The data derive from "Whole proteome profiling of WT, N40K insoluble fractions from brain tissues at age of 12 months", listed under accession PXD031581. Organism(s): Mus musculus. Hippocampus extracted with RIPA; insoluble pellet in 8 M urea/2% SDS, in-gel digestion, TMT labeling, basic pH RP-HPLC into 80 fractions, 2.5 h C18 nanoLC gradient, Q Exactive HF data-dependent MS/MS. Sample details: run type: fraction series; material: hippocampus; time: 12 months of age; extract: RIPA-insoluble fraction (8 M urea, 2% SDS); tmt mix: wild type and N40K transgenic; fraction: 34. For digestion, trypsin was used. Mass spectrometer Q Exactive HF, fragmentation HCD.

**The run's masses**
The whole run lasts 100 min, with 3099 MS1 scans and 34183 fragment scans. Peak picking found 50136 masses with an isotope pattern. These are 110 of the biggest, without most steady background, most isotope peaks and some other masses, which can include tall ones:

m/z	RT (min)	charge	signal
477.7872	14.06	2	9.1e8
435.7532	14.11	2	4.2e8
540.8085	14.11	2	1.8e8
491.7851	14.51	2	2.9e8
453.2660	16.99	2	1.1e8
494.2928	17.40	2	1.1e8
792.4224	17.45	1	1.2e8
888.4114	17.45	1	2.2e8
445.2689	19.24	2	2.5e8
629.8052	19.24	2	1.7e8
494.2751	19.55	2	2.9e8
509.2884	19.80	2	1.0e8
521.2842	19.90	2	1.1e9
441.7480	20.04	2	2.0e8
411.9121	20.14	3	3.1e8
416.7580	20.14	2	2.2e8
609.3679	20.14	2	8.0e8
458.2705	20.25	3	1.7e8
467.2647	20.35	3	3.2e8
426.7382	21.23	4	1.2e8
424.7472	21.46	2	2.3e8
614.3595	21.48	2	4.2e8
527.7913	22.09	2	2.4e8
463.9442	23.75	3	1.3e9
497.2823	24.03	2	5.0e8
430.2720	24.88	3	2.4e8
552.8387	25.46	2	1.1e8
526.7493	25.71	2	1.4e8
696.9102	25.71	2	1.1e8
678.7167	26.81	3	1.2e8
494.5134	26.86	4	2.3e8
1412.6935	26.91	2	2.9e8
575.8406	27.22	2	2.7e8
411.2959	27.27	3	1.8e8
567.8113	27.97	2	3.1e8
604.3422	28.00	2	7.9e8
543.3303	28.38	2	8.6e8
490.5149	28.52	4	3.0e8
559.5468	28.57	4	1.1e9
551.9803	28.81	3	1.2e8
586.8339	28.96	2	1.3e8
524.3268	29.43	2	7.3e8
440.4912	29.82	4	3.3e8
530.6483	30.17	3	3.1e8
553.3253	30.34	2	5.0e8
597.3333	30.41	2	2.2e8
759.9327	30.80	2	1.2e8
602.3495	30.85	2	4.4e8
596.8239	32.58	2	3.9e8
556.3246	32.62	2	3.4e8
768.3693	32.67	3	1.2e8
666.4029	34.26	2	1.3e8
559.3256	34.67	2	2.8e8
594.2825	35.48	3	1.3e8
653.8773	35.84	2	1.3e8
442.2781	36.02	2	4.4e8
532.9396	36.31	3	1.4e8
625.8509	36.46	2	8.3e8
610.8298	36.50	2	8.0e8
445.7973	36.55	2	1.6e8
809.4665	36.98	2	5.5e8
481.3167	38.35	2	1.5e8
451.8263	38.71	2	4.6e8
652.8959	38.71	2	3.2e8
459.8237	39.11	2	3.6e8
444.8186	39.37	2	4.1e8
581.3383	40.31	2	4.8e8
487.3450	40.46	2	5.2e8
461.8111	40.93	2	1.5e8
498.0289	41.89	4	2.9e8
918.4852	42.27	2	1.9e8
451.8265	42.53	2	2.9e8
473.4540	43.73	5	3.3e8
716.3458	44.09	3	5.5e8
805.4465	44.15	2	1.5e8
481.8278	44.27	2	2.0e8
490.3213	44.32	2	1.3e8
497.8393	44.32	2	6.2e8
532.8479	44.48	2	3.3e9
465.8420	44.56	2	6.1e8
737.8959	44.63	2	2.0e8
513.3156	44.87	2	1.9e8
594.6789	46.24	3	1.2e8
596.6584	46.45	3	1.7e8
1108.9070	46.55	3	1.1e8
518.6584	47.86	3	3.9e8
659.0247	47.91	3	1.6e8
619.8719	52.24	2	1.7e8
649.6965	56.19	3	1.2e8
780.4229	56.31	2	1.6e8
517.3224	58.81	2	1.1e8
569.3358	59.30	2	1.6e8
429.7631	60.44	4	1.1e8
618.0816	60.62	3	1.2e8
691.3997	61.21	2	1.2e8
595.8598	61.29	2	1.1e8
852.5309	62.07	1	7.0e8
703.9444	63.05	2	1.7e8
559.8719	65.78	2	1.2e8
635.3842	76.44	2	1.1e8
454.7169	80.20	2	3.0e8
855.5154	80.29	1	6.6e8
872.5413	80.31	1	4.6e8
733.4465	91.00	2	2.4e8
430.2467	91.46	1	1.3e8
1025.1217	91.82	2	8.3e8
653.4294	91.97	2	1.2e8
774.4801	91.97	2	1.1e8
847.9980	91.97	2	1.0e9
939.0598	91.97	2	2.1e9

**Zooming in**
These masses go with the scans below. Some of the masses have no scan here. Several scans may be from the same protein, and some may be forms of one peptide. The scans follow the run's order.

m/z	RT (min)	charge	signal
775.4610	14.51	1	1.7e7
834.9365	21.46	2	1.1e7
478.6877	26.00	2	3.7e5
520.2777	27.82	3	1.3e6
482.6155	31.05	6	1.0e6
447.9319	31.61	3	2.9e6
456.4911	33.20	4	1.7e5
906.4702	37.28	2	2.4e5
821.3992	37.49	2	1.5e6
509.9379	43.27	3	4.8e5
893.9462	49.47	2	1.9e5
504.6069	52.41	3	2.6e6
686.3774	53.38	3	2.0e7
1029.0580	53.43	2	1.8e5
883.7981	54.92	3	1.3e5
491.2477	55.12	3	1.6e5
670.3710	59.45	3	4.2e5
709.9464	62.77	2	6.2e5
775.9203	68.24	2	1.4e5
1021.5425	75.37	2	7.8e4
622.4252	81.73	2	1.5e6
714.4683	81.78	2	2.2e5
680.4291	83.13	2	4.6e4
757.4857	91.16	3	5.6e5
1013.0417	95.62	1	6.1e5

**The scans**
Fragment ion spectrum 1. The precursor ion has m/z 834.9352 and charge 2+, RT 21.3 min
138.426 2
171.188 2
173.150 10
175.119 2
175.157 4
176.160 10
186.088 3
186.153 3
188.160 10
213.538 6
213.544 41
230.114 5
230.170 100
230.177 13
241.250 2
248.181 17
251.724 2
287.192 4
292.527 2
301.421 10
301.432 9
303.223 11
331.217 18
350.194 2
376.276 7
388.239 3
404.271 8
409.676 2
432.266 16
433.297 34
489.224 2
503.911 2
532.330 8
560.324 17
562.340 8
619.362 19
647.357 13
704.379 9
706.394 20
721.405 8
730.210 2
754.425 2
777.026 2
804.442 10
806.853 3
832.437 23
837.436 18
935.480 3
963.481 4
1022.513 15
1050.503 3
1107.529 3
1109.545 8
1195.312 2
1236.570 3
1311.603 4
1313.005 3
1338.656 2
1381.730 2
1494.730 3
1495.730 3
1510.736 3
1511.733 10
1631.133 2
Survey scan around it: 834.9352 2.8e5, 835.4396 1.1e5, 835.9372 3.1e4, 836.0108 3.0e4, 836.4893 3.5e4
Assignments:
- 376.276: y(1)
- 433.297: y(2)
- 562.340: y(3)
- 619.362: y(4)
- 706.394: y(5)
- 837.436: y(6)
- 1022.513: y(8)
- 1109.545: y(9)
- 1338.656: y(11)
- 331.217: b(1)
- 432.266: b(2)
- 560.324: b(3)
- 647.357: b(4)
- 704.379: b(5)
- 832.437: b(6)
- 963.481: b(7)
- 1050.503: b(8)
- 1107.529: b(9)
- 1236.570: b(10)
- 303.223: a(1)
- 404.271: a(2)
- 532.330: a(3)
- 804.442: a(6)
- 935.480: a(7)
- 186.088: internal GQ
- 230.114: internal TQ
- 230.170: cleaved tag
Ranked matches:
#1 [TMT6plex]-TTQSGQMSGEGK[TMT6plex], 99%
From: Cleavage and polyadenylation specificity factor subunit 6 (Cpsf6, Q6NVF9)

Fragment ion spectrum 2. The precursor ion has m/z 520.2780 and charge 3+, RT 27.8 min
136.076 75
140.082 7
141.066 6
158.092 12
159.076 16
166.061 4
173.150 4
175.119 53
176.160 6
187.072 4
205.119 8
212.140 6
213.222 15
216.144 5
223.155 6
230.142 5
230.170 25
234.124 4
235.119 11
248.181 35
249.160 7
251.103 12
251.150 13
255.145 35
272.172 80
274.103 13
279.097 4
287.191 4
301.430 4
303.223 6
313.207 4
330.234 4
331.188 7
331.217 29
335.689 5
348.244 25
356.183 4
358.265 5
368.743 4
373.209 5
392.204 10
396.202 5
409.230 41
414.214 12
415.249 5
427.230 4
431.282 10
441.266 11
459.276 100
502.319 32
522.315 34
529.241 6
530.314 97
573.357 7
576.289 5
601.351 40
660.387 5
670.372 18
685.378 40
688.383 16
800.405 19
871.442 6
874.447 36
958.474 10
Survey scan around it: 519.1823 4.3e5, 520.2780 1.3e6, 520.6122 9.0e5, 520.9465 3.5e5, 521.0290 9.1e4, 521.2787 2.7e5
Assignments:
- 175.119: y(1)
- 272.172: y(2)
- 409.230: y(3)
- 205.119: y(3)^2+
- 522.315: y(4)
- 685.378: y(5)
- 800.405: y(6)
- 871.442: y(7)
- 958.474: y(8)
- 331.217: b(1)
- 459.276: b(2)
- 530.314: b(3)
- 601.351: b(4)
- 688.383: b(5)
- 874.447: b(7)
- 158.092: y(1)-NH3
- 255.145: y(2)-NH3
- 392.204: y(3)-NH3
- 441.266: b(2)-H2O
- 670.372: b(5)-H2O
- 303.223: a(1)
- 431.282: a(2)
- 502.319: a(3)
- 573.357: a(4)
- 660.387: a(5)
- 141.066: internal AS-H2O
- 159.076: internal AS
- 187.072: internal AD
- 223.155: internal LH-CO
- 235.119: internal HP
- 251.103: internal DY-CO
- 251.150: internal LH
- 274.103: internal SAD
- 279.097: internal DY
- 414.214: internal YLH
- 529.241: internal DYLH
- 136.076: immonium Y
- 230.170: cleaved tag
Ranked matches:
#1 [TMT6plex]-TQAASADYLHPR, 99%
From: Eukaryotic translation initiation factor 4E transporter (Eif4enif1, Q9EST3)

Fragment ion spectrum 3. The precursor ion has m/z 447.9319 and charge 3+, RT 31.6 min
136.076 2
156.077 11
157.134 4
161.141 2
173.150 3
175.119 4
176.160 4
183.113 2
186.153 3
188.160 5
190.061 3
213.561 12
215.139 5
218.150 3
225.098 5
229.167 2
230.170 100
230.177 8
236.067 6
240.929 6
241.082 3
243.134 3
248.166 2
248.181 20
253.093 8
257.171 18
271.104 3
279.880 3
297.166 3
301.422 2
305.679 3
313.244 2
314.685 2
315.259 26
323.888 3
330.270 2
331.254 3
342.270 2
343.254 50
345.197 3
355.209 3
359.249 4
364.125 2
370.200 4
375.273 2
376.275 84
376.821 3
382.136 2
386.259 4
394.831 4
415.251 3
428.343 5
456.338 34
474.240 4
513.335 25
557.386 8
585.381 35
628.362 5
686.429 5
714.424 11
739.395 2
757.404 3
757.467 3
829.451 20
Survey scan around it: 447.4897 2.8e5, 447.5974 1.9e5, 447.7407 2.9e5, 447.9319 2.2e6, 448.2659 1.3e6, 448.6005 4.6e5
Assignments:
- 376.275: y(1)
- 513.335: y(2)
- 257.171: y(2)^2+
- 628.362: y(3)
- 314.685: y(3)^2+
- 757.404: y(4)
- 343.254: b(1)
- 456.338: b(2)
- 585.381: b(3)
- 714.424: b(4)
- 829.451: b(5)
- 359.249: y(1)-NH3
- 305.679: y(3)-H2O^2+
- 739.395: y(4)-H2O
- 370.200: y(4)-H2O^2+
- 315.259: a(1)
- 428.343: a(2)
- 557.386: a(3)
- 686.429: a(4)
- 215.139: internal LE-CO
- 225.098: internal DH-CO
- 243.134: internal LE
- 253.093: internal DH
- 364.125: internal EDH-H2O
- 382.136: internal EDH
- 230.170: cleaved tag
Ranked matches:
#1 [TMT6plex]-ILEEDHK[TMT6plex], 99%
From: Eukaryotic translation initiation factor 4E transporter (Eif4enif1, Q9EST3)

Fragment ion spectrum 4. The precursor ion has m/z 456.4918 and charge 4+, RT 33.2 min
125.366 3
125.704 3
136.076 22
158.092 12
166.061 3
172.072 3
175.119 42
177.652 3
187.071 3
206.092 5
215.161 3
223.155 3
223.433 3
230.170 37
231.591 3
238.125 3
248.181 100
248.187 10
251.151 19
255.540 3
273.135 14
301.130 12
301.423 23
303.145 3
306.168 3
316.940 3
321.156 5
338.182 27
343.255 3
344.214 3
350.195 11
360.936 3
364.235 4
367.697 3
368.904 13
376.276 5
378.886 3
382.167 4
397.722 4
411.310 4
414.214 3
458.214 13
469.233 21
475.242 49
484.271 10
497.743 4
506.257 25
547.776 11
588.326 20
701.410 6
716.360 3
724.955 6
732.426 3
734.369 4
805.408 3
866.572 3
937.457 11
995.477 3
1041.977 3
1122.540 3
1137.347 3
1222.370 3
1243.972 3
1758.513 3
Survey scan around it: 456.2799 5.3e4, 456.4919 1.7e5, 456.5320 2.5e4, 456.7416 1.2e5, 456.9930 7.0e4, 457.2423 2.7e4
Assignments:
- 175.119: y(1)
- 338.182: y(2)
- 475.242: y(3)
- 238.125: y(3)^2+
- 588.326: y(4)
- 701.410: y(5)
- 251.151: b(2)^2+
- 937.457: b(6)
- 469.233: b(6)^2+
- 497.743: b(7)^2+
- 1122.540: b(8)
- 158.092: y(1)-NH3
- 321.156: y(2)-NH3
- 458.214: y(3)-NH3
- 484.271: b(2)-NH3
- 734.369: b(4)-NH3
- 805.408: b(5)-NH3
- 187.071: internal AD
- 273.135: internal HY-CO
- 301.130: internal HY
- 364.235: internal LLH
- 414.214: internal LHY
- 136.076: immonium Y
- 230.170: cleaved tag
Ranked matches:
#1 [TMT6plex]-RDYSADGQLLHYR, 99%
From: Rho GTPase-activating protein 39 (Arhgap39, P59281)

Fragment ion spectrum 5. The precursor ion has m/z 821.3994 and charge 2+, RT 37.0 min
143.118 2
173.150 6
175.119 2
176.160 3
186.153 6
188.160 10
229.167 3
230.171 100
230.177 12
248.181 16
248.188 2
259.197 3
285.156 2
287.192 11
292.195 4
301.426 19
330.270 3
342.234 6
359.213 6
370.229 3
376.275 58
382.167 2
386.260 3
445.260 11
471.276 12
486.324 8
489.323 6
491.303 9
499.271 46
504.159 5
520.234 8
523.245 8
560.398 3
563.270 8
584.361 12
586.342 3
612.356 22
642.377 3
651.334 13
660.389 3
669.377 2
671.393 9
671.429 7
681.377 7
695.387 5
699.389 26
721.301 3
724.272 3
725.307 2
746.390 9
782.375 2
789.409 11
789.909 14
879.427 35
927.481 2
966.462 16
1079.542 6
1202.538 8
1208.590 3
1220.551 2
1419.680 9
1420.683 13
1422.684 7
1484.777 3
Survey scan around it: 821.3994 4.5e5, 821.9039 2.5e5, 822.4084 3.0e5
Assignments:
- 376.275: y(1)
- 491.303: y(2)
- 651.334: y(3)
- 782.375: y(4)
- 879.427: y(5)
- 966.462: y(6)
- 1079.542: y(7)
- 1208.590: y(8)
- 287.192: b(1)
- 563.270: b(3)
- 370.229: b(2)-CH4SO
- 499.271: b(3)-CH4SO
- 612.356: b(4)-CH4SO
- 699.389: b(5)-CH4SO
- 927.481: b(7)-CH4SO
- 1202.538: b(9)-CH4SO
- 259.197: a(1)
- 789.409: prec-CH4SO^2+
- 504.159: internal PMC[Carbamidomethyl]D
- 230.171: cleaved tag
- 789.909: prec-CH4SO^2+ isotope
Ranked matches:
#1 [TMT6plex]-GM[Oxidation]EISPMC[Carbamidomethyl]DK[TMT6plex], 90%
From: Phosphodiesterase (Pde4b, Q8VBU5) (or a close relative)

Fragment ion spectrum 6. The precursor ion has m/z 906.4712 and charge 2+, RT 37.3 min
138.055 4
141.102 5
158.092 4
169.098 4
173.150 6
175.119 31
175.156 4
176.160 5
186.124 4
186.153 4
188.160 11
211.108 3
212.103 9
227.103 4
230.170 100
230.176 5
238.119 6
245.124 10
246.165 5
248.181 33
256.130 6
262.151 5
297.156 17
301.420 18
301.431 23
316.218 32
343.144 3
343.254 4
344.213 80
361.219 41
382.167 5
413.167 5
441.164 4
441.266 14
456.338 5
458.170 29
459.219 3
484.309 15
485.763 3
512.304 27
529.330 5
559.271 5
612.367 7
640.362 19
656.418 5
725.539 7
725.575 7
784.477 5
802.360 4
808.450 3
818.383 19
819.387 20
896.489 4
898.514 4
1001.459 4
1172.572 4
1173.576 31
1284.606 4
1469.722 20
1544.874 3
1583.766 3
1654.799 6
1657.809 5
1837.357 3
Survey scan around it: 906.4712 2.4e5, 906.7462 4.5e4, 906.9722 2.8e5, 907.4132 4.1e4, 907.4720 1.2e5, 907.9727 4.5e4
Assignments:
- 175.119: y(1)
- 262.151: y(2)
- 361.219: y(3)
- 818.383: y(8)
- 1172.572: y(12)
- 344.213: b(1)
- 441.266: b(2)
- 512.304: b(3)
- 640.362: b(4)
- 808.450: b(6)
- 158.092: y(1)-NH3
- 245.124: y(2)-NH3
- 459.219: y(4)-NH3
- 316.218: a(1)
- 484.309: a(3)
- 612.367: a(4)
- 212.103: internal PGG
- 238.119: internal PAS-H2O
- 256.130: internal PAS
- 297.156: internal PAQ
- 343.144: internal PGGM
- 458.170: internal PGGMD
- 230.170: cleaved tag
- 819.387: y(8) isotope
Ranked matches:
#1 [TMT6plex]-NPAQPASVPGGMDVSR, 99%
From: Glutamyl-tRNA(Gln) amidotransferase subunit A, mitochondrial (Qrsl1, Q9CZN8)

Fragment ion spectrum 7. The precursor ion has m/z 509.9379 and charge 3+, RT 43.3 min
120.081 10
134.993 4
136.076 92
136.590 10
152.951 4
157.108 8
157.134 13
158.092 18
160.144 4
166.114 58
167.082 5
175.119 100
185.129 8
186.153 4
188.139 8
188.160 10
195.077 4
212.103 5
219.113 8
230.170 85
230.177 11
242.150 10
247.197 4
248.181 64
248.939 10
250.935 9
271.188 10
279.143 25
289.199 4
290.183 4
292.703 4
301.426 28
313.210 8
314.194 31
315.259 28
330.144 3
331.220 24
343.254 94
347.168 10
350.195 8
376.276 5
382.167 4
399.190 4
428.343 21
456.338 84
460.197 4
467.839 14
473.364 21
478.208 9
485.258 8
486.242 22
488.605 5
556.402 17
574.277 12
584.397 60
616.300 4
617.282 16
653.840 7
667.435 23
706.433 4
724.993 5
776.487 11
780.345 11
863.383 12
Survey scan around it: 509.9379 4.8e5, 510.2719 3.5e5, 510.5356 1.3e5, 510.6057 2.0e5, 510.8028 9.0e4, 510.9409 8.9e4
Assignments:
- 175.119: y(1)
- 331.220: y(2)
- 166.114: y(2)^2+
- 399.190: y(6)^2+
- 343.254: b(1)
- 456.338: b(2)
- 584.397: b(3)
- 157.108: y(1)-H2O
- 158.092: y(1)-NH3
- 313.210: y(2)-H2O
- 314.194: y(2)-NH3
- 485.258: y(4)-H2O
- 486.242: y(4)-NH3
- 616.300: y(5)-H2O
- 617.282: y(5)-NH3
- 780.345: y(6)-NH3
- 667.435: b(4)-CH4SO
- 315.259: a(1)
- 428.343: a(2)
- 556.402: a(3)
- 488.605: prec-CH4SO^3+
- 242.150: internal IQ
- 460.197: internal MGDR
- 136.076: immonium Y
- 230.170: cleaved tag
Ranked matches:
#1 [TMT6plex]-LIQM[Oxidation]YMGDRR, 99%
From: Rho GTPase-activating protein 39 (Arhgap39, P59281)

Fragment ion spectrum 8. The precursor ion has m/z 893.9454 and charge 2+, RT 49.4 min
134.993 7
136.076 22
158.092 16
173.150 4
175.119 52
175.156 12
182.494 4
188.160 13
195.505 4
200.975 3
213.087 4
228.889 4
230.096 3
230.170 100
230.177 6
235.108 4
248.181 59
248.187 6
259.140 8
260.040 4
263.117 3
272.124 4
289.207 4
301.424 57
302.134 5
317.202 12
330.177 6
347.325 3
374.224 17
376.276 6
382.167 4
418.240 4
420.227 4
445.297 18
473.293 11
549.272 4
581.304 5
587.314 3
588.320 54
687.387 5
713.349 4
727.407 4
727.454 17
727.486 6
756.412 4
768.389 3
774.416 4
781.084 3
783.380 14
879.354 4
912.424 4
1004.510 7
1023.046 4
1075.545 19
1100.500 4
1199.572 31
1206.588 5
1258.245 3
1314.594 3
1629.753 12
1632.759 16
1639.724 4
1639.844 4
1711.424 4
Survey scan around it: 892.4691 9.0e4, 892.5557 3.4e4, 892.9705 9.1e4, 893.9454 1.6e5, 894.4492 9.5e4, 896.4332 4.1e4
Assignments:
- 175.119: y(1)
- 418.240: y(4)
- 581.304: y(5)
- 783.380: y(7)
- 912.424: y(8)
- 1100.500: y(10)
- 1199.572: y(11)
- 1314.594: y(12)
- 317.202: b(1)
- 374.224: b(2)
- 473.293: b(3)
- 588.320: b(4)
- 687.387: b(5)
- 774.416: b(6)
- 1004.510: b(8)
- 1075.545: b(9)
- 1206.588: b(10)
- 158.092: y(1)-NH3
- 259.140: y(2)-NH3
- 330.177: y(3)-NH3
- 756.412: b(6)-H2O
- 289.207: a(1)
- 445.297: a(3)
- 235.108: internal YA
- 272.124: internal GVD
- 302.134: internal DVS
- 136.076: immonium Y
- 230.170: cleaved tag
Ranked matches:
#1 [TMT6plex]-SGVDVSTEAMYAATR, 99%
From: Glutamyl-tRNA(Gln) amidotransferase subunit A, mitochondrial (Qrsl1, Q9CZN8)

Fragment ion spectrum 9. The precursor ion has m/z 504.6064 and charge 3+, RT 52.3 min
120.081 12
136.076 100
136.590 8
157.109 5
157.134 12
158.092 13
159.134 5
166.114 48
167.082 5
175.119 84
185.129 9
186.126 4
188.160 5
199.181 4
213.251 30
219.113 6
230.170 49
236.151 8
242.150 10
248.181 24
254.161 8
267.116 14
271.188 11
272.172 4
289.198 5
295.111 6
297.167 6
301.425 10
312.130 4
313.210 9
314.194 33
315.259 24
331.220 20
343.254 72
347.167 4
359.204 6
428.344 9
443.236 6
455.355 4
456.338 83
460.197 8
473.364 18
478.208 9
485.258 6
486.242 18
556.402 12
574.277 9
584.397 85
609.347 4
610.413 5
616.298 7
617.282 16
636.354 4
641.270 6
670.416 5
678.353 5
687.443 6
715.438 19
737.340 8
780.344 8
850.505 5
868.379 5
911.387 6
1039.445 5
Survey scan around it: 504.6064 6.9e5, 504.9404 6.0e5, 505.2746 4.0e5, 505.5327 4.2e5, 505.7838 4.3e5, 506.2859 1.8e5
Relative to scan 7, the neutral mass is about 15.99 Da lighter. Shared peaks include scan 7's b(1), b(2), b(3), y(1), y(2) and y(2)^2+.
Assignments:
- 175.119: y(1)
- 331.220: y(2)
- 166.114: y(2)^2+
- 343.254: b(1)
- 456.338: b(2)
- 584.397: b(3)
- 715.438: b(4)
- 157.109: y(1)-H2O
- 158.092: y(1)-NH3
- 313.210: y(2)-H2O
- 314.194: y(2)-NH3
- 485.258: y(4)-H2O
- 486.242: y(4)-NH3
- 616.298: y(5)-H2O
- 617.282: y(5)-NH3
- 780.344: y(6)-NH3
- 911.387: y(7)-NH3
- 1039.445: y(8)-NH3
- 315.259: a(1)
- 428.344: a(2)
- 556.402: a(3)
- 687.443: a(4)
- 242.150: internal IQ
- 267.116: internal MY-CO
- 295.111: internal MY
- 460.197: internal MGDR
- 136.076: immonium Y
- 230.170: cleaved tag
Ranked matches:
#1 [TMT6plex]-LIQMYMGDRR, 99%
From: Rho GTPase-activating protein 39 (Arhgap39, P59281)

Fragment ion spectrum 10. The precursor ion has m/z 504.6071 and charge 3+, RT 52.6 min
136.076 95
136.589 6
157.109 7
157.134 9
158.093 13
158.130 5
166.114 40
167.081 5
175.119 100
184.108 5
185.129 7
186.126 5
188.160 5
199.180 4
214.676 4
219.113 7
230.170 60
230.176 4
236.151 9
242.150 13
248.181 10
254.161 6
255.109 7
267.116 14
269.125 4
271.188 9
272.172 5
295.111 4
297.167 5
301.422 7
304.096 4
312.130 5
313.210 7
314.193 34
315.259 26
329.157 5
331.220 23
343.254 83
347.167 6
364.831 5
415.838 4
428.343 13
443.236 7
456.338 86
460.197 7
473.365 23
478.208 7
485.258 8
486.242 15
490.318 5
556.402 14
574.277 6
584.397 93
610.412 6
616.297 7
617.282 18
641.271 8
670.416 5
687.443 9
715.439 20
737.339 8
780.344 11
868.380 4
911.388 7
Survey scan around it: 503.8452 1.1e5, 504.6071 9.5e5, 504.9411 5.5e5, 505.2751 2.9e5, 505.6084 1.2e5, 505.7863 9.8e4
The same precursor as scan 9 and at about the same time. Recurring here: scan 9's b(1), b(2), b(3), b(4), y(1), y(2) and y(2)^2+.
Assignments:
- 175.119: y(1)
- 331.220: y(2)
- 166.114: y(2)^2+
- 343.254: b(1)
- 456.338: b(2)
- 584.397: b(3)
- 715.439: b(4)
- 157.109: y(1)-H2O
- 158.093: y(1)-NH3
- 313.210: y(2)-H2O
- 314.193: y(2)-NH3
- 485.258: y(4)-H2O
- 486.242: y(4)-NH3
- 616.297: y(5)-H2O
- 617.282: y(5)-NH3
- 780.344: y(6)-NH3
- 911.388: y(7)-NH3
- 315.259: a(1)
- 428.343: a(2)
- 556.402: a(3)
- 687.443: a(4)
- 242.150: internal IQ
- 267.116: internal MY-CO
- 295.111: internal MY
- 304.096: internal MGD
- 329.157: internal GDR
- 460.197: internal MGDR
- 136.076: immonium Y
- 230.170: cleaved tag
Ranked matches:
#1 [TMT6plex]-LIQMYMGDRR, 99%
From: Rho GTPase-activating protein 39 (Arhgap39, P59281)

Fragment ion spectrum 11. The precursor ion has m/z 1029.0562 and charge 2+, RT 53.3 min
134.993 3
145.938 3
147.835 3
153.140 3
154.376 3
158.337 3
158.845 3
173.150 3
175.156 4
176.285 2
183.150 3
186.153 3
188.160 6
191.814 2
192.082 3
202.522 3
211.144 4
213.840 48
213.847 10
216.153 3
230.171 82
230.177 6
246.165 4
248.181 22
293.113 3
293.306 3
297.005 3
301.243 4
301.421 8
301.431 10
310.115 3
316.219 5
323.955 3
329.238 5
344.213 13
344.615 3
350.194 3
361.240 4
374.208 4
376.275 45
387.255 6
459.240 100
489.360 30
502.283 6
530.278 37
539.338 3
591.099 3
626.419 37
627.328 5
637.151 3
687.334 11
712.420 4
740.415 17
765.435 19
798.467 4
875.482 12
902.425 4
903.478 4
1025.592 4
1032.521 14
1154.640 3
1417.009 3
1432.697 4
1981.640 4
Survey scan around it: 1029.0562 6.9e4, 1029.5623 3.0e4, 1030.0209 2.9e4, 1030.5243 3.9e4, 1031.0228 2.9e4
Assignments:
- 376.275: y(1)
- 489.360: y(2)
- 626.419: y(3)
- 798.467: y(5)
- 1025.592: y(7)
- 1154.640: y(8)
- 344.213: b(1)
- 459.240: b(2)
- 530.278: b(3)
- 627.328: b(4)
- 740.415: b(5)
- 903.478: b(6)
- 1032.521: b(7)
- 316.219: a(1)
- 502.283: a(3)
- 712.420: a(5)
- 875.482: a(6)
- 183.150: internal PL-CO
- 211.144: internal PL
- 293.113: internal YE
- 310.115: internal GDH
- 374.208: internal PLY
- 230.171: cleaved tag
Ranked matches:
#1 [TMT6plex]-NDAPLYEINGDHLK[TMT6plex], 99%
From: Glypican-4 (Gpc4, P51655)

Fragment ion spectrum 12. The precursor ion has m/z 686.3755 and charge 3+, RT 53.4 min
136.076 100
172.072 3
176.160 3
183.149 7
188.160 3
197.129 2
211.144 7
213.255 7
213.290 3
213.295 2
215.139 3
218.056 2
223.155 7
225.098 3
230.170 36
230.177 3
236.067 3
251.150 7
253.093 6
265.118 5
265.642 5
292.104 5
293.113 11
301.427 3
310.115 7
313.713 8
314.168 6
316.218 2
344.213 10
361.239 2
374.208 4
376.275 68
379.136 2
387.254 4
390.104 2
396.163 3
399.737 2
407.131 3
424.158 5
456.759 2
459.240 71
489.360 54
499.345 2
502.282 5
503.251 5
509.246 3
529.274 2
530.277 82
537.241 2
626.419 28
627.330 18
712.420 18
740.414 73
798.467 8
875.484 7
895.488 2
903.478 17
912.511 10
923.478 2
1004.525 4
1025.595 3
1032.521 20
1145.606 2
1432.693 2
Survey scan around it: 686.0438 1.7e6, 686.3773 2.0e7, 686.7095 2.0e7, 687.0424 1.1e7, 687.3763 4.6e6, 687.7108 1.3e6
Same neutral mass as scan 11, in a different charge state and at about the same time. The peaks in common include that scan's b(5), b(6), b(7), y(1), y(2), y(3), y(5) and y(7).
Assignments:
- 376.275: y(1)
- 489.360: y(2)
- 626.419: y(3)
- 313.713: y(3)^2+
- 798.467: y(5)
- 399.737: y(5)^2+
- 912.511: y(6)
- 456.759: y(6)^2+
- 1025.595: y(7)
- 344.213: b(1)
- 459.240: b(2)
- 530.277: b(3)
- 627.330: b(4)
- 740.414: b(5)
- 903.478: b(6)
- 1032.521: b(7)
- 1145.606: b(8)
- 895.488: y(6)-NH3
- 316.218: a(1)
- 502.282: a(3)
- 712.420: a(5)
- 875.484: a(6)
- 1004.525: a(7)
- 172.072: internal NG
- 183.149: internal PL-CO
- 211.144: internal PL
- 223.155: internal HL-CO
- 225.098: internal DH-CO
- 251.150: internal HL
- 253.093: internal DH
- 265.118: internal YE-CO
- 293.113: internal YE
- 310.115: internal GDH
- 374.208: internal PLY
- 424.158: internal NGDH
- 503.251: internal PLYE
- 136.076: immonium Y
- 230.170: cleaved tag
Ranked matches:
#1 [TMT6plex]-NDAPLYEINGDHLK[TMT6plex], 99%
From: Glypican-4 (Gpc4, P51655)

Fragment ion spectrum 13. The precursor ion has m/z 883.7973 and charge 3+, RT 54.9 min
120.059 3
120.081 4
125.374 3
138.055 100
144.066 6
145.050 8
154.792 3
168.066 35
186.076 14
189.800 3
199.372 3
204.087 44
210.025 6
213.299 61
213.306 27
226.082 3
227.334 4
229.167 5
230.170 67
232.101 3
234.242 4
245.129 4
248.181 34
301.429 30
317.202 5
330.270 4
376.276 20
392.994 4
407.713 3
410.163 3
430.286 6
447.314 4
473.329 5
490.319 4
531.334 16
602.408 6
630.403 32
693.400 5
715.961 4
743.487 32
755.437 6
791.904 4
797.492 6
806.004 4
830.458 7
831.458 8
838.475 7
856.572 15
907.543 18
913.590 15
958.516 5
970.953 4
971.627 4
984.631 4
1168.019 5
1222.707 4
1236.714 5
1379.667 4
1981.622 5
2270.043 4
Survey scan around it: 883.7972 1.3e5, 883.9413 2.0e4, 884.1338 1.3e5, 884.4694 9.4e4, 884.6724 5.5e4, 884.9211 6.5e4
Assignments:
- 376.276: y(1)
- 490.319: y(2)
- 755.437: y(5)
- 317.202: b(1)
- 430.286: b(2)
- 531.334: b(3)
- 630.403: b(4)
- 743.487: b(5)
- 856.572: b(6)
- 913.590: b(7)
- 984.631: b(8)
- 602.408: a(4)
- 138.055: ox HexNAc fragment
- 144.066: ox HexNAc fragment
- 168.066: ox HexNAc-2H2O
- 186.076: ox HexNAc-H2O
- 204.087: ox HexNAc
- 806.004: Y0^2+
- 907.543: Y1^2+
- 230.170: cleaved tag
Ranked matches:
#1 [TMT6plex]-SITVLLGAHNK[TMT6plex] carrying about 1038 Da of N-glycan of unsettled composition, 90%
From: Chymase (Cma1, P21844)

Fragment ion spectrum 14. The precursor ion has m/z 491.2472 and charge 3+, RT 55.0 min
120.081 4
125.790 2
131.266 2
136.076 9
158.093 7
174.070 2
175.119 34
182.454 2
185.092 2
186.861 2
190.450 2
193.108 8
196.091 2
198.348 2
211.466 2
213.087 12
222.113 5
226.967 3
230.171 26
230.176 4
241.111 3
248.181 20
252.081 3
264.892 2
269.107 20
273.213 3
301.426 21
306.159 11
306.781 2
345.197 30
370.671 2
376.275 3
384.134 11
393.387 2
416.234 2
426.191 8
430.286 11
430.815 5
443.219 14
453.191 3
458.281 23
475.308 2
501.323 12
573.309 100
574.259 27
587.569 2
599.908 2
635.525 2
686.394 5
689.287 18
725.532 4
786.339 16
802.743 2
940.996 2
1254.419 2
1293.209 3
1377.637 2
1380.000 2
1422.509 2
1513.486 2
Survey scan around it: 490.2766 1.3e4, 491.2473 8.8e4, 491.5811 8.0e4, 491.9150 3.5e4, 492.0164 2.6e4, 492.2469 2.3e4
Assignments:
- 175.119: y(1)
- 306.159: y(2)
- 443.219: y(3)
- 222.113: y(3)^2+
- 574.259: y(4)
- 689.287: y(5)
- 786.339: y(6)
- 345.197: b(1)
- 458.281: b(2)
- 573.309: b(3)
- 686.394: b(4)
- 158.093: y(1)-NH3
- 426.191: y(3)-NH3
- 430.286: a(2)
- 185.092: internal PD-CO
- 213.087: internal PD
- 241.111: internal MH-CO
- 269.107: internal MH
- 384.134: internal DMH
- 230.171: cleaved tag
Ranked matches:
#1 [TMT6plex]-DLDLPDMHMR, 99%
From: Polyhomeotic-like protein 2 (Phc2, Q9QWH1)

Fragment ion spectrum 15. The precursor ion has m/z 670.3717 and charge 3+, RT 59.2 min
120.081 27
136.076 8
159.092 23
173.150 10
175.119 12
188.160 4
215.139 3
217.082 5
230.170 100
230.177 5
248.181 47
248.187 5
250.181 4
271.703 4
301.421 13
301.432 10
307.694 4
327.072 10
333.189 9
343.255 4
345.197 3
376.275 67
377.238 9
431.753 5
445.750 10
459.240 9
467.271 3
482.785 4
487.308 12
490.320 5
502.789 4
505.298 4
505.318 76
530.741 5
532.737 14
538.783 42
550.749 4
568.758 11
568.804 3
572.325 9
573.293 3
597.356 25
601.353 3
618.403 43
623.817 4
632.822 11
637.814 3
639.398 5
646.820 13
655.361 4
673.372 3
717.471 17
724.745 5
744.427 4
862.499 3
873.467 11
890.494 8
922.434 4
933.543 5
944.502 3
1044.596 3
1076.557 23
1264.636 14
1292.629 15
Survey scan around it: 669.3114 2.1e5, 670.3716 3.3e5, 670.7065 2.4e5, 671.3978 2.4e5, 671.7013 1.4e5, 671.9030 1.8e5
Assignments:
- 376.275: y(1)
- 505.318: y(2)
- 618.403: y(3)
- 717.471: y(4)
- 933.543: y(6)
- 343.255: b(1)
- 250.181: b(2)^2+
- 307.694: b(3)^2+
- 890.494: b(5)
- 445.750: b(5)^2+
- 1076.557: b(7)
- 538.783: b(7)^2+
- 1292.629: b(9)
- 646.820: b(9)^2+
- 487.308: y(2)-H2O
- 597.356: b(3)-NH3
- 744.427: b(4)-NH3
- 873.467: b(5)-NH3
- 944.502: b(6)-NH3
- 573.293: b(8)-H2O^2+
- 637.814: b(9)-H2O^2+
- 862.499: a(5)
- 1264.636: a(9)
- 217.082: internal SE
- 120.081: immonium F
- 230.170: cleaved tag
Ranked matches:
#1 [TMT6plex]-LRDFEADSEVIEK[TMT6plex], 99%
From: Utrophin (Utrn, E9Q6R7)

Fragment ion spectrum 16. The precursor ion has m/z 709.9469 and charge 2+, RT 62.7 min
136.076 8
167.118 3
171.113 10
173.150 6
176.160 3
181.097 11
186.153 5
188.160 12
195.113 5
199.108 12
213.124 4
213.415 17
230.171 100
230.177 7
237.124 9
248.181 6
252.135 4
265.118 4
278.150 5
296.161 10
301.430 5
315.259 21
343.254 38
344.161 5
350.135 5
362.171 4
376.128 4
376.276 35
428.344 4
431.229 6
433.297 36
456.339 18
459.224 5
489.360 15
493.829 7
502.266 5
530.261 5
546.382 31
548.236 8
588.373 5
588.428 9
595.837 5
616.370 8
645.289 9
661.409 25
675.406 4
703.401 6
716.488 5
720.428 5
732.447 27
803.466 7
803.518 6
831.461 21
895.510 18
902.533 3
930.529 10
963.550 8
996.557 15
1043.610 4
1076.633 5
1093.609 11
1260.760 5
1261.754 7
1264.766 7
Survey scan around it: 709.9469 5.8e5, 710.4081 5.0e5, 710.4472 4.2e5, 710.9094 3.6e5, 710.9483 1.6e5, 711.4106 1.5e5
Assignments:
- 376.276: y(1)
- 489.360: y(2)
- 588.428: y(3)
- 716.488: y(4)
- 803.518: y(5)
- 963.550: y(6)
- 1076.633: y(7)
- 343.254: b(1)
- 456.339: b(2)
- 616.370: b(3)
- 703.401: b(4)
- 831.461: b(5)
- 930.529: b(6)
- 1043.610: b(7)
- 315.259: a(1)
- 428.344: a(2)
- 588.373: a(3)
- 675.406: a(4)
- 803.466: a(5)
- 902.533: a(6)
- 376.128: internal C[Carbamidomethyl]SQ
- 230.171: cleaved tag
Ranked matches:
#1 [TMT6plex]-LLC[Carbamidomethyl]SQVLK[TMT6plex], 99%
From: COMM domain-containing protein 4 (Commd4, Q9CQ02)

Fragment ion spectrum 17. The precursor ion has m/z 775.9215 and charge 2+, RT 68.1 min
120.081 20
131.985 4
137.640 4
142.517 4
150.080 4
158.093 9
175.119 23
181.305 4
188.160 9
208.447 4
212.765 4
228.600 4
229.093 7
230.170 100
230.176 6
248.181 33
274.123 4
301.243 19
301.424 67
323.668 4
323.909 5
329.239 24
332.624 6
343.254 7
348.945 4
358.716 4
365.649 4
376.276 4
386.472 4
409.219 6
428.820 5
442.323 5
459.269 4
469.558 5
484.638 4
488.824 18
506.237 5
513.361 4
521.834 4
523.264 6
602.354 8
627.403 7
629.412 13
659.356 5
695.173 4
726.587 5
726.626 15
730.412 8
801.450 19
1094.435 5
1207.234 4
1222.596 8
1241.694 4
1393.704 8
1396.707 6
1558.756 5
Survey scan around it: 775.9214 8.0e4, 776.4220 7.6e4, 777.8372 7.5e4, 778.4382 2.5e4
Assignments:
- 175.119: y(1)
- 409.219: y(3)
- 523.264: y(4)
- 1222.596: y(10)
- 329.239: b(1)
- 442.323: b(2)
- 602.354: b(3)
- 730.412: b(4)
- 801.450: b(5)
- 158.093: y(1)-NH3
- 506.237: y(4)-NH3
- 301.243: a(1)
- 120.081: immonium F
- 230.170: cleaved tag
Ranked matches:
#1 [TMT6plex]-VLC[Carbamidomethyl]QALNNFSR, 99%
From: GPI alpha-1,2-mannosyltransferase 4 (Pigz, Q8BTP0)

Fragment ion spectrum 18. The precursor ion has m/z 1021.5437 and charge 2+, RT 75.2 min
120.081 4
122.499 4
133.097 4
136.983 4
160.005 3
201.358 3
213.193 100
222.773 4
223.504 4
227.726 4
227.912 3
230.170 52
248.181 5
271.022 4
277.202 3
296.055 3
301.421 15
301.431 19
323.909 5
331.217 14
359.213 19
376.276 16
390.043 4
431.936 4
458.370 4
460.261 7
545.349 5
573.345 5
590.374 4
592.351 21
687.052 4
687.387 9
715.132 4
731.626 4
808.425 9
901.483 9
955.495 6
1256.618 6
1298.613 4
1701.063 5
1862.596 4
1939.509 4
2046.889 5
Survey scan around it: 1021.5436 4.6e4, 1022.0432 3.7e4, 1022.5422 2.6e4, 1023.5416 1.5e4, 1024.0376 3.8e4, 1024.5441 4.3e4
Assignments:
- 376.276: y(1)
- 592.351: y(3)
- 808.425: y(5)
- 955.495: y(6)
- 1256.618: y(9)
- 359.213: b(1)
- 460.261: b(2)
- 573.345: b(3)
- 687.387: b(4)
- 901.483: b(6)
- 331.217: a(1)
- 545.349: a(3)
- 120.081: immonium F
- 230.170: cleaved tag
Ranked matches:
#1 [TMT6plex]-ETLNVDSVFSESEK[TMT6plex], 99%
From: Ubiquitin carboxyl-terminal hydrolase 53 (Usp53, P15975)

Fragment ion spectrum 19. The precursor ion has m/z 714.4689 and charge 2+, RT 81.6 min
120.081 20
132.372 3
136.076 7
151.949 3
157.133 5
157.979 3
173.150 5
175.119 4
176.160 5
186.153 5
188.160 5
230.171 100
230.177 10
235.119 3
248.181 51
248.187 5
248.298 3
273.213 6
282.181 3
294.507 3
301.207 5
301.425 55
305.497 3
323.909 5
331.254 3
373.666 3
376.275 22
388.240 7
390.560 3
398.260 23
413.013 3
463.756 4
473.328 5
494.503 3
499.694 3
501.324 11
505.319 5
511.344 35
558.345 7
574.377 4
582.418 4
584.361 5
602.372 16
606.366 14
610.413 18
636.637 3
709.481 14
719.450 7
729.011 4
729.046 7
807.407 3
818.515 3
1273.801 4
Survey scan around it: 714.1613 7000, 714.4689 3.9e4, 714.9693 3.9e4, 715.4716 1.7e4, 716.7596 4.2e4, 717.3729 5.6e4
Assignments: nothing assigned
Ranked matches: unknown

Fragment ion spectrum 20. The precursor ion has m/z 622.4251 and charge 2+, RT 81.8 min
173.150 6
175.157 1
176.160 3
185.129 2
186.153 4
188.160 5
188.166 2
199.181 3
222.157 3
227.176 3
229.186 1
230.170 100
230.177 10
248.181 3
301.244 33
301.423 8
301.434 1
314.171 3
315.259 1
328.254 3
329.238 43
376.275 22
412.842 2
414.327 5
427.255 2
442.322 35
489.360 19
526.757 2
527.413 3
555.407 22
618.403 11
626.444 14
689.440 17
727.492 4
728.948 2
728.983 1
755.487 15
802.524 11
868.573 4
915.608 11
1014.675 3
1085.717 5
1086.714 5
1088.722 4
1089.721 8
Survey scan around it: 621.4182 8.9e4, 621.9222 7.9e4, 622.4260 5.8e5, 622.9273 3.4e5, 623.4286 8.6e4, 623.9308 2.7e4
Assignments:
- 376.275: y(1)
- 489.360: y(2)
- 618.403: y(3)
- 689.440: y(4)
- 802.524: y(5)
- 915.608: y(6)
- 329.238: b(1)
- 442.322: b(2)
- 555.407: b(3)
- 626.444: b(4)
- 755.487: b(5)
- 868.573: b(6)
- 301.244: a(1)
- 414.327: a(2)
- 527.413: a(3)
- 727.492: a(5)
- 185.129: internal LA
- 199.181: internal LL-CO
- 227.176: internal LL
- 314.171: internal LAE
- 427.255: internal LLAE
- 230.170: cleaved tag
Ranked matches:
#1 [TMT6plex]-VLLAELK[TMT6plex], 99%
From: COMM domain-containing protein 4 (Commd4, Q9CQ02) (or a close relative)

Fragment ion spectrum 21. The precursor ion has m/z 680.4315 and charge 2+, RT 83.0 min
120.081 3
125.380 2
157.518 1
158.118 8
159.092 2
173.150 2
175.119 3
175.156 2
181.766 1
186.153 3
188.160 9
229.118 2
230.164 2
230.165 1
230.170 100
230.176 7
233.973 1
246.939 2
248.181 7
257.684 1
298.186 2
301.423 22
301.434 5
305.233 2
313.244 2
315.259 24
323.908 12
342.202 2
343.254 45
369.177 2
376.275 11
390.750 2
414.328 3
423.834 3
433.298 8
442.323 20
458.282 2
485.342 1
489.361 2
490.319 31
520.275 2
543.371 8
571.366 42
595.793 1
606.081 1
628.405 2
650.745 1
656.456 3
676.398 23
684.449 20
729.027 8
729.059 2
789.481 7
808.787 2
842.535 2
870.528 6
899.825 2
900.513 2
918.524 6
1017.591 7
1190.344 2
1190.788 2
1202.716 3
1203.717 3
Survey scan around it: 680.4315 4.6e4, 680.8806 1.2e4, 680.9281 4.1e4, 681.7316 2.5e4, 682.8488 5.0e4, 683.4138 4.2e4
Assignments:
- 376.275: y(1)
- 433.298: y(2)
- 490.319: y(3)
- 676.398: y(4)
- 789.481: y(5)
- 918.524: y(6)
- 1017.591: y(7)
- 343.254: b(1)
- 442.323: b(2)
- 571.366: b(3)
- 684.449: b(4)
- 870.528: b(5)
- 900.513: y(6)-H2O
- 315.259: a(1)
- 414.328: a(2)
- 543.371: a(3)
- 656.456: a(4)
- 842.535: a(5)
- 229.118: internal VE
- 342.202: internal VEL
- 159.092: immonium W
- 230.170: cleaved tag
Ranked matches:
#1 [TMT6plex]-LVELWGGK[TMT6plex], 90%
From: Exportin-T (Xpot, Q9CRT8)

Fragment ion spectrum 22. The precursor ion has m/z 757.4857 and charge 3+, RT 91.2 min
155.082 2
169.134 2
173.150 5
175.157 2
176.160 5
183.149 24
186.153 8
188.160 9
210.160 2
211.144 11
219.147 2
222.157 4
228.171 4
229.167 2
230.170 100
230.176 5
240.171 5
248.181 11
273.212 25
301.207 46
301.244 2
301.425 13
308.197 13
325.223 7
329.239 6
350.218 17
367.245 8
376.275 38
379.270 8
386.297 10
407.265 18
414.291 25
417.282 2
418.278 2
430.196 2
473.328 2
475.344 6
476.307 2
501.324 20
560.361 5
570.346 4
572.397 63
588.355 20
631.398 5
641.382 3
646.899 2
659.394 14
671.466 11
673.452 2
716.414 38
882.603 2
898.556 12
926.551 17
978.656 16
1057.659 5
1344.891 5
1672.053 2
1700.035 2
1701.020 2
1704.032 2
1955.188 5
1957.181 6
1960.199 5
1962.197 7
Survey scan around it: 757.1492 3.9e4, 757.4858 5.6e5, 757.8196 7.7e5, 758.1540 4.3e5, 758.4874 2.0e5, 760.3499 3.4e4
Assignments:
- 376.275: y(1)
- 475.344: y(2)
- 572.397: y(3)
- 671.466: y(4)
- 978.656: y(7)
- 1344.891: y(10)
- 301.207: b(1)
- 414.291: b(2)
- 501.324: b(3)
- 588.355: b(4)
- 659.394: b(5)
- 716.414: b(6)
- 926.551: b(8)
- 646.899: b(11)^2+
- 898.556: b(16)^2+
- 570.346: b(4)-H2O
- 641.382: b(5)-H2O
- 273.212: a(1)
- 386.297: a(2)
- 473.328: a(3)
- 560.361: a(4)
- 631.398: a(5)
- 155.082: internal GP
- 183.149: internal PI-CO
- 211.144: internal PI
- 308.197: internal PIP
- 367.245: internal PIR
- 407.265: internal PPIV
- 230.170: cleaved tag
Ranked matches:
#1 [TMT6plex]-ALSSAGPIPIRPPIVPVK[TMT6plex], 99%
From: Protein MTSS 2 (Mtss2, Q6P9S0)

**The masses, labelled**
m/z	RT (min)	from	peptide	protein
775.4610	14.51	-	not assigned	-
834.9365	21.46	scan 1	[TMT6plex]-TTQSGQMSGEGK[TMT6plex]	Cpsf6
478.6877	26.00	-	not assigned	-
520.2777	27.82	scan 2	[TMT6plex]-TQAASADYLHPR	Eif4enif1
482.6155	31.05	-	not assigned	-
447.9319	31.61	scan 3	[TMT6plex]-ILEEDHK[TMT6plex]	Eif4enif1
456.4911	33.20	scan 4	[TMT6plex]-RDYSADGQLLHYR	Arhgap39
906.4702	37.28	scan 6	[TMT6plex]-NPAQPASVPGGMDVSR	Qrsl1
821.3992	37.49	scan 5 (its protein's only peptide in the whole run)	[TMT6plex]-GM[Oxidation]EISPMC[Carbamidomethyl]DK[TMT6plex]	Pde4b (or a close relative) (rests on one peptide)
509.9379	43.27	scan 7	[TMT6plex]-LIQM[Oxidation]YMGDRR	Arhgap39
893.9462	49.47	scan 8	[TMT6plex]-SGVDVSTEAMYAATR	Qrsl1
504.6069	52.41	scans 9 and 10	[TMT6plex]-LIQMYMGDRR	Arhgap39
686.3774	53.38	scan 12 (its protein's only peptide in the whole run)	[TMT6plex]-NDAPLYEINGDHLK[TMT6plex]	Gpc4 (rests on one peptide)
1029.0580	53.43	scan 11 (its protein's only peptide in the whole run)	[TMT6plex]-NDAPLYEINGDHLK[TMT6plex]	Gpc4 (rests on one peptide)
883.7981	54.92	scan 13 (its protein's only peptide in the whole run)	[TMT6plex]-SITVLLGAHNK[TMT6plex] carrying about 1038 Da of N-glycan of unsettled composition	Cma1 (rests on one peptide)
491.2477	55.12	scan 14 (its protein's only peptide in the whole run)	[TMT6plex]-DLDLPDMHMR	Phc2 (rests on one peptide)
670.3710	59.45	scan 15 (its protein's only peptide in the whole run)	[TMT6plex]-LRDFEADSEVIEK[TMT6plex]	Utrn (rests on one peptide)
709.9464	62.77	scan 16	[TMT6plex]-LLC[Carbamidomethyl]SQVLK[TMT6plex]	Commd4
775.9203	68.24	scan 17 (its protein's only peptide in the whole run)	[TMT6plex]-VLC[Carbamidomethyl]QALNNFSR	Pigz (rests on one peptide)
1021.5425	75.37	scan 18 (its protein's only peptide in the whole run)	[TMT6plex]-ETLNVDSVFSESEK[TMT6plex]	Usp53 (rests on one peptide)
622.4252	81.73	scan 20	[TMT6plex]-VLLAELK[TMT6plex]	Commd4 (or a close relative)
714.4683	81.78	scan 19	not assigned	-
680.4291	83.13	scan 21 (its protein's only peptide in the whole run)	[TMT6plex]-LVELWGGK[TMT6plex]	Xpot (rests on one peptide)
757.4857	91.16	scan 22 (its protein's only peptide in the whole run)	[TMT6plex]-ALSSAGPIPIRPPIVPVK[TMT6plex]	Mtss2 (rests on one peptide)
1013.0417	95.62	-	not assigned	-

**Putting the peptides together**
- Scans 2 and 3: 2 peptides of Eukaryotic translation initiation factor 4E transporter (Eif4enif1, Q9EST3). These scans cover residues 241-247 and 572-583 of its 983 residues.
- Scans 4, 7, 9 and 10: 2 peptides of Rho GTPase-activating protein 39 (Arhgap39, P59281). These scans cover residues 183-195 and 742-751 of its 1107 residues.
- Scans 6 and 8: 2 peptides of Glutamyl-tRNA(Gln) amidotransferase subunit A, mitochondrial (Qrsl1, Q9CZN8). These scans cover residues 257-272 and 347-361 of its 525 residues.
- Scans 16 and 20: 2 peptides of COMM domain-containing protein 4 (Commd4, Q9CQ02). These scans cover residues 32-39 and 183-189 of its 199 residues. 1 of the peptides could also come from a close relative.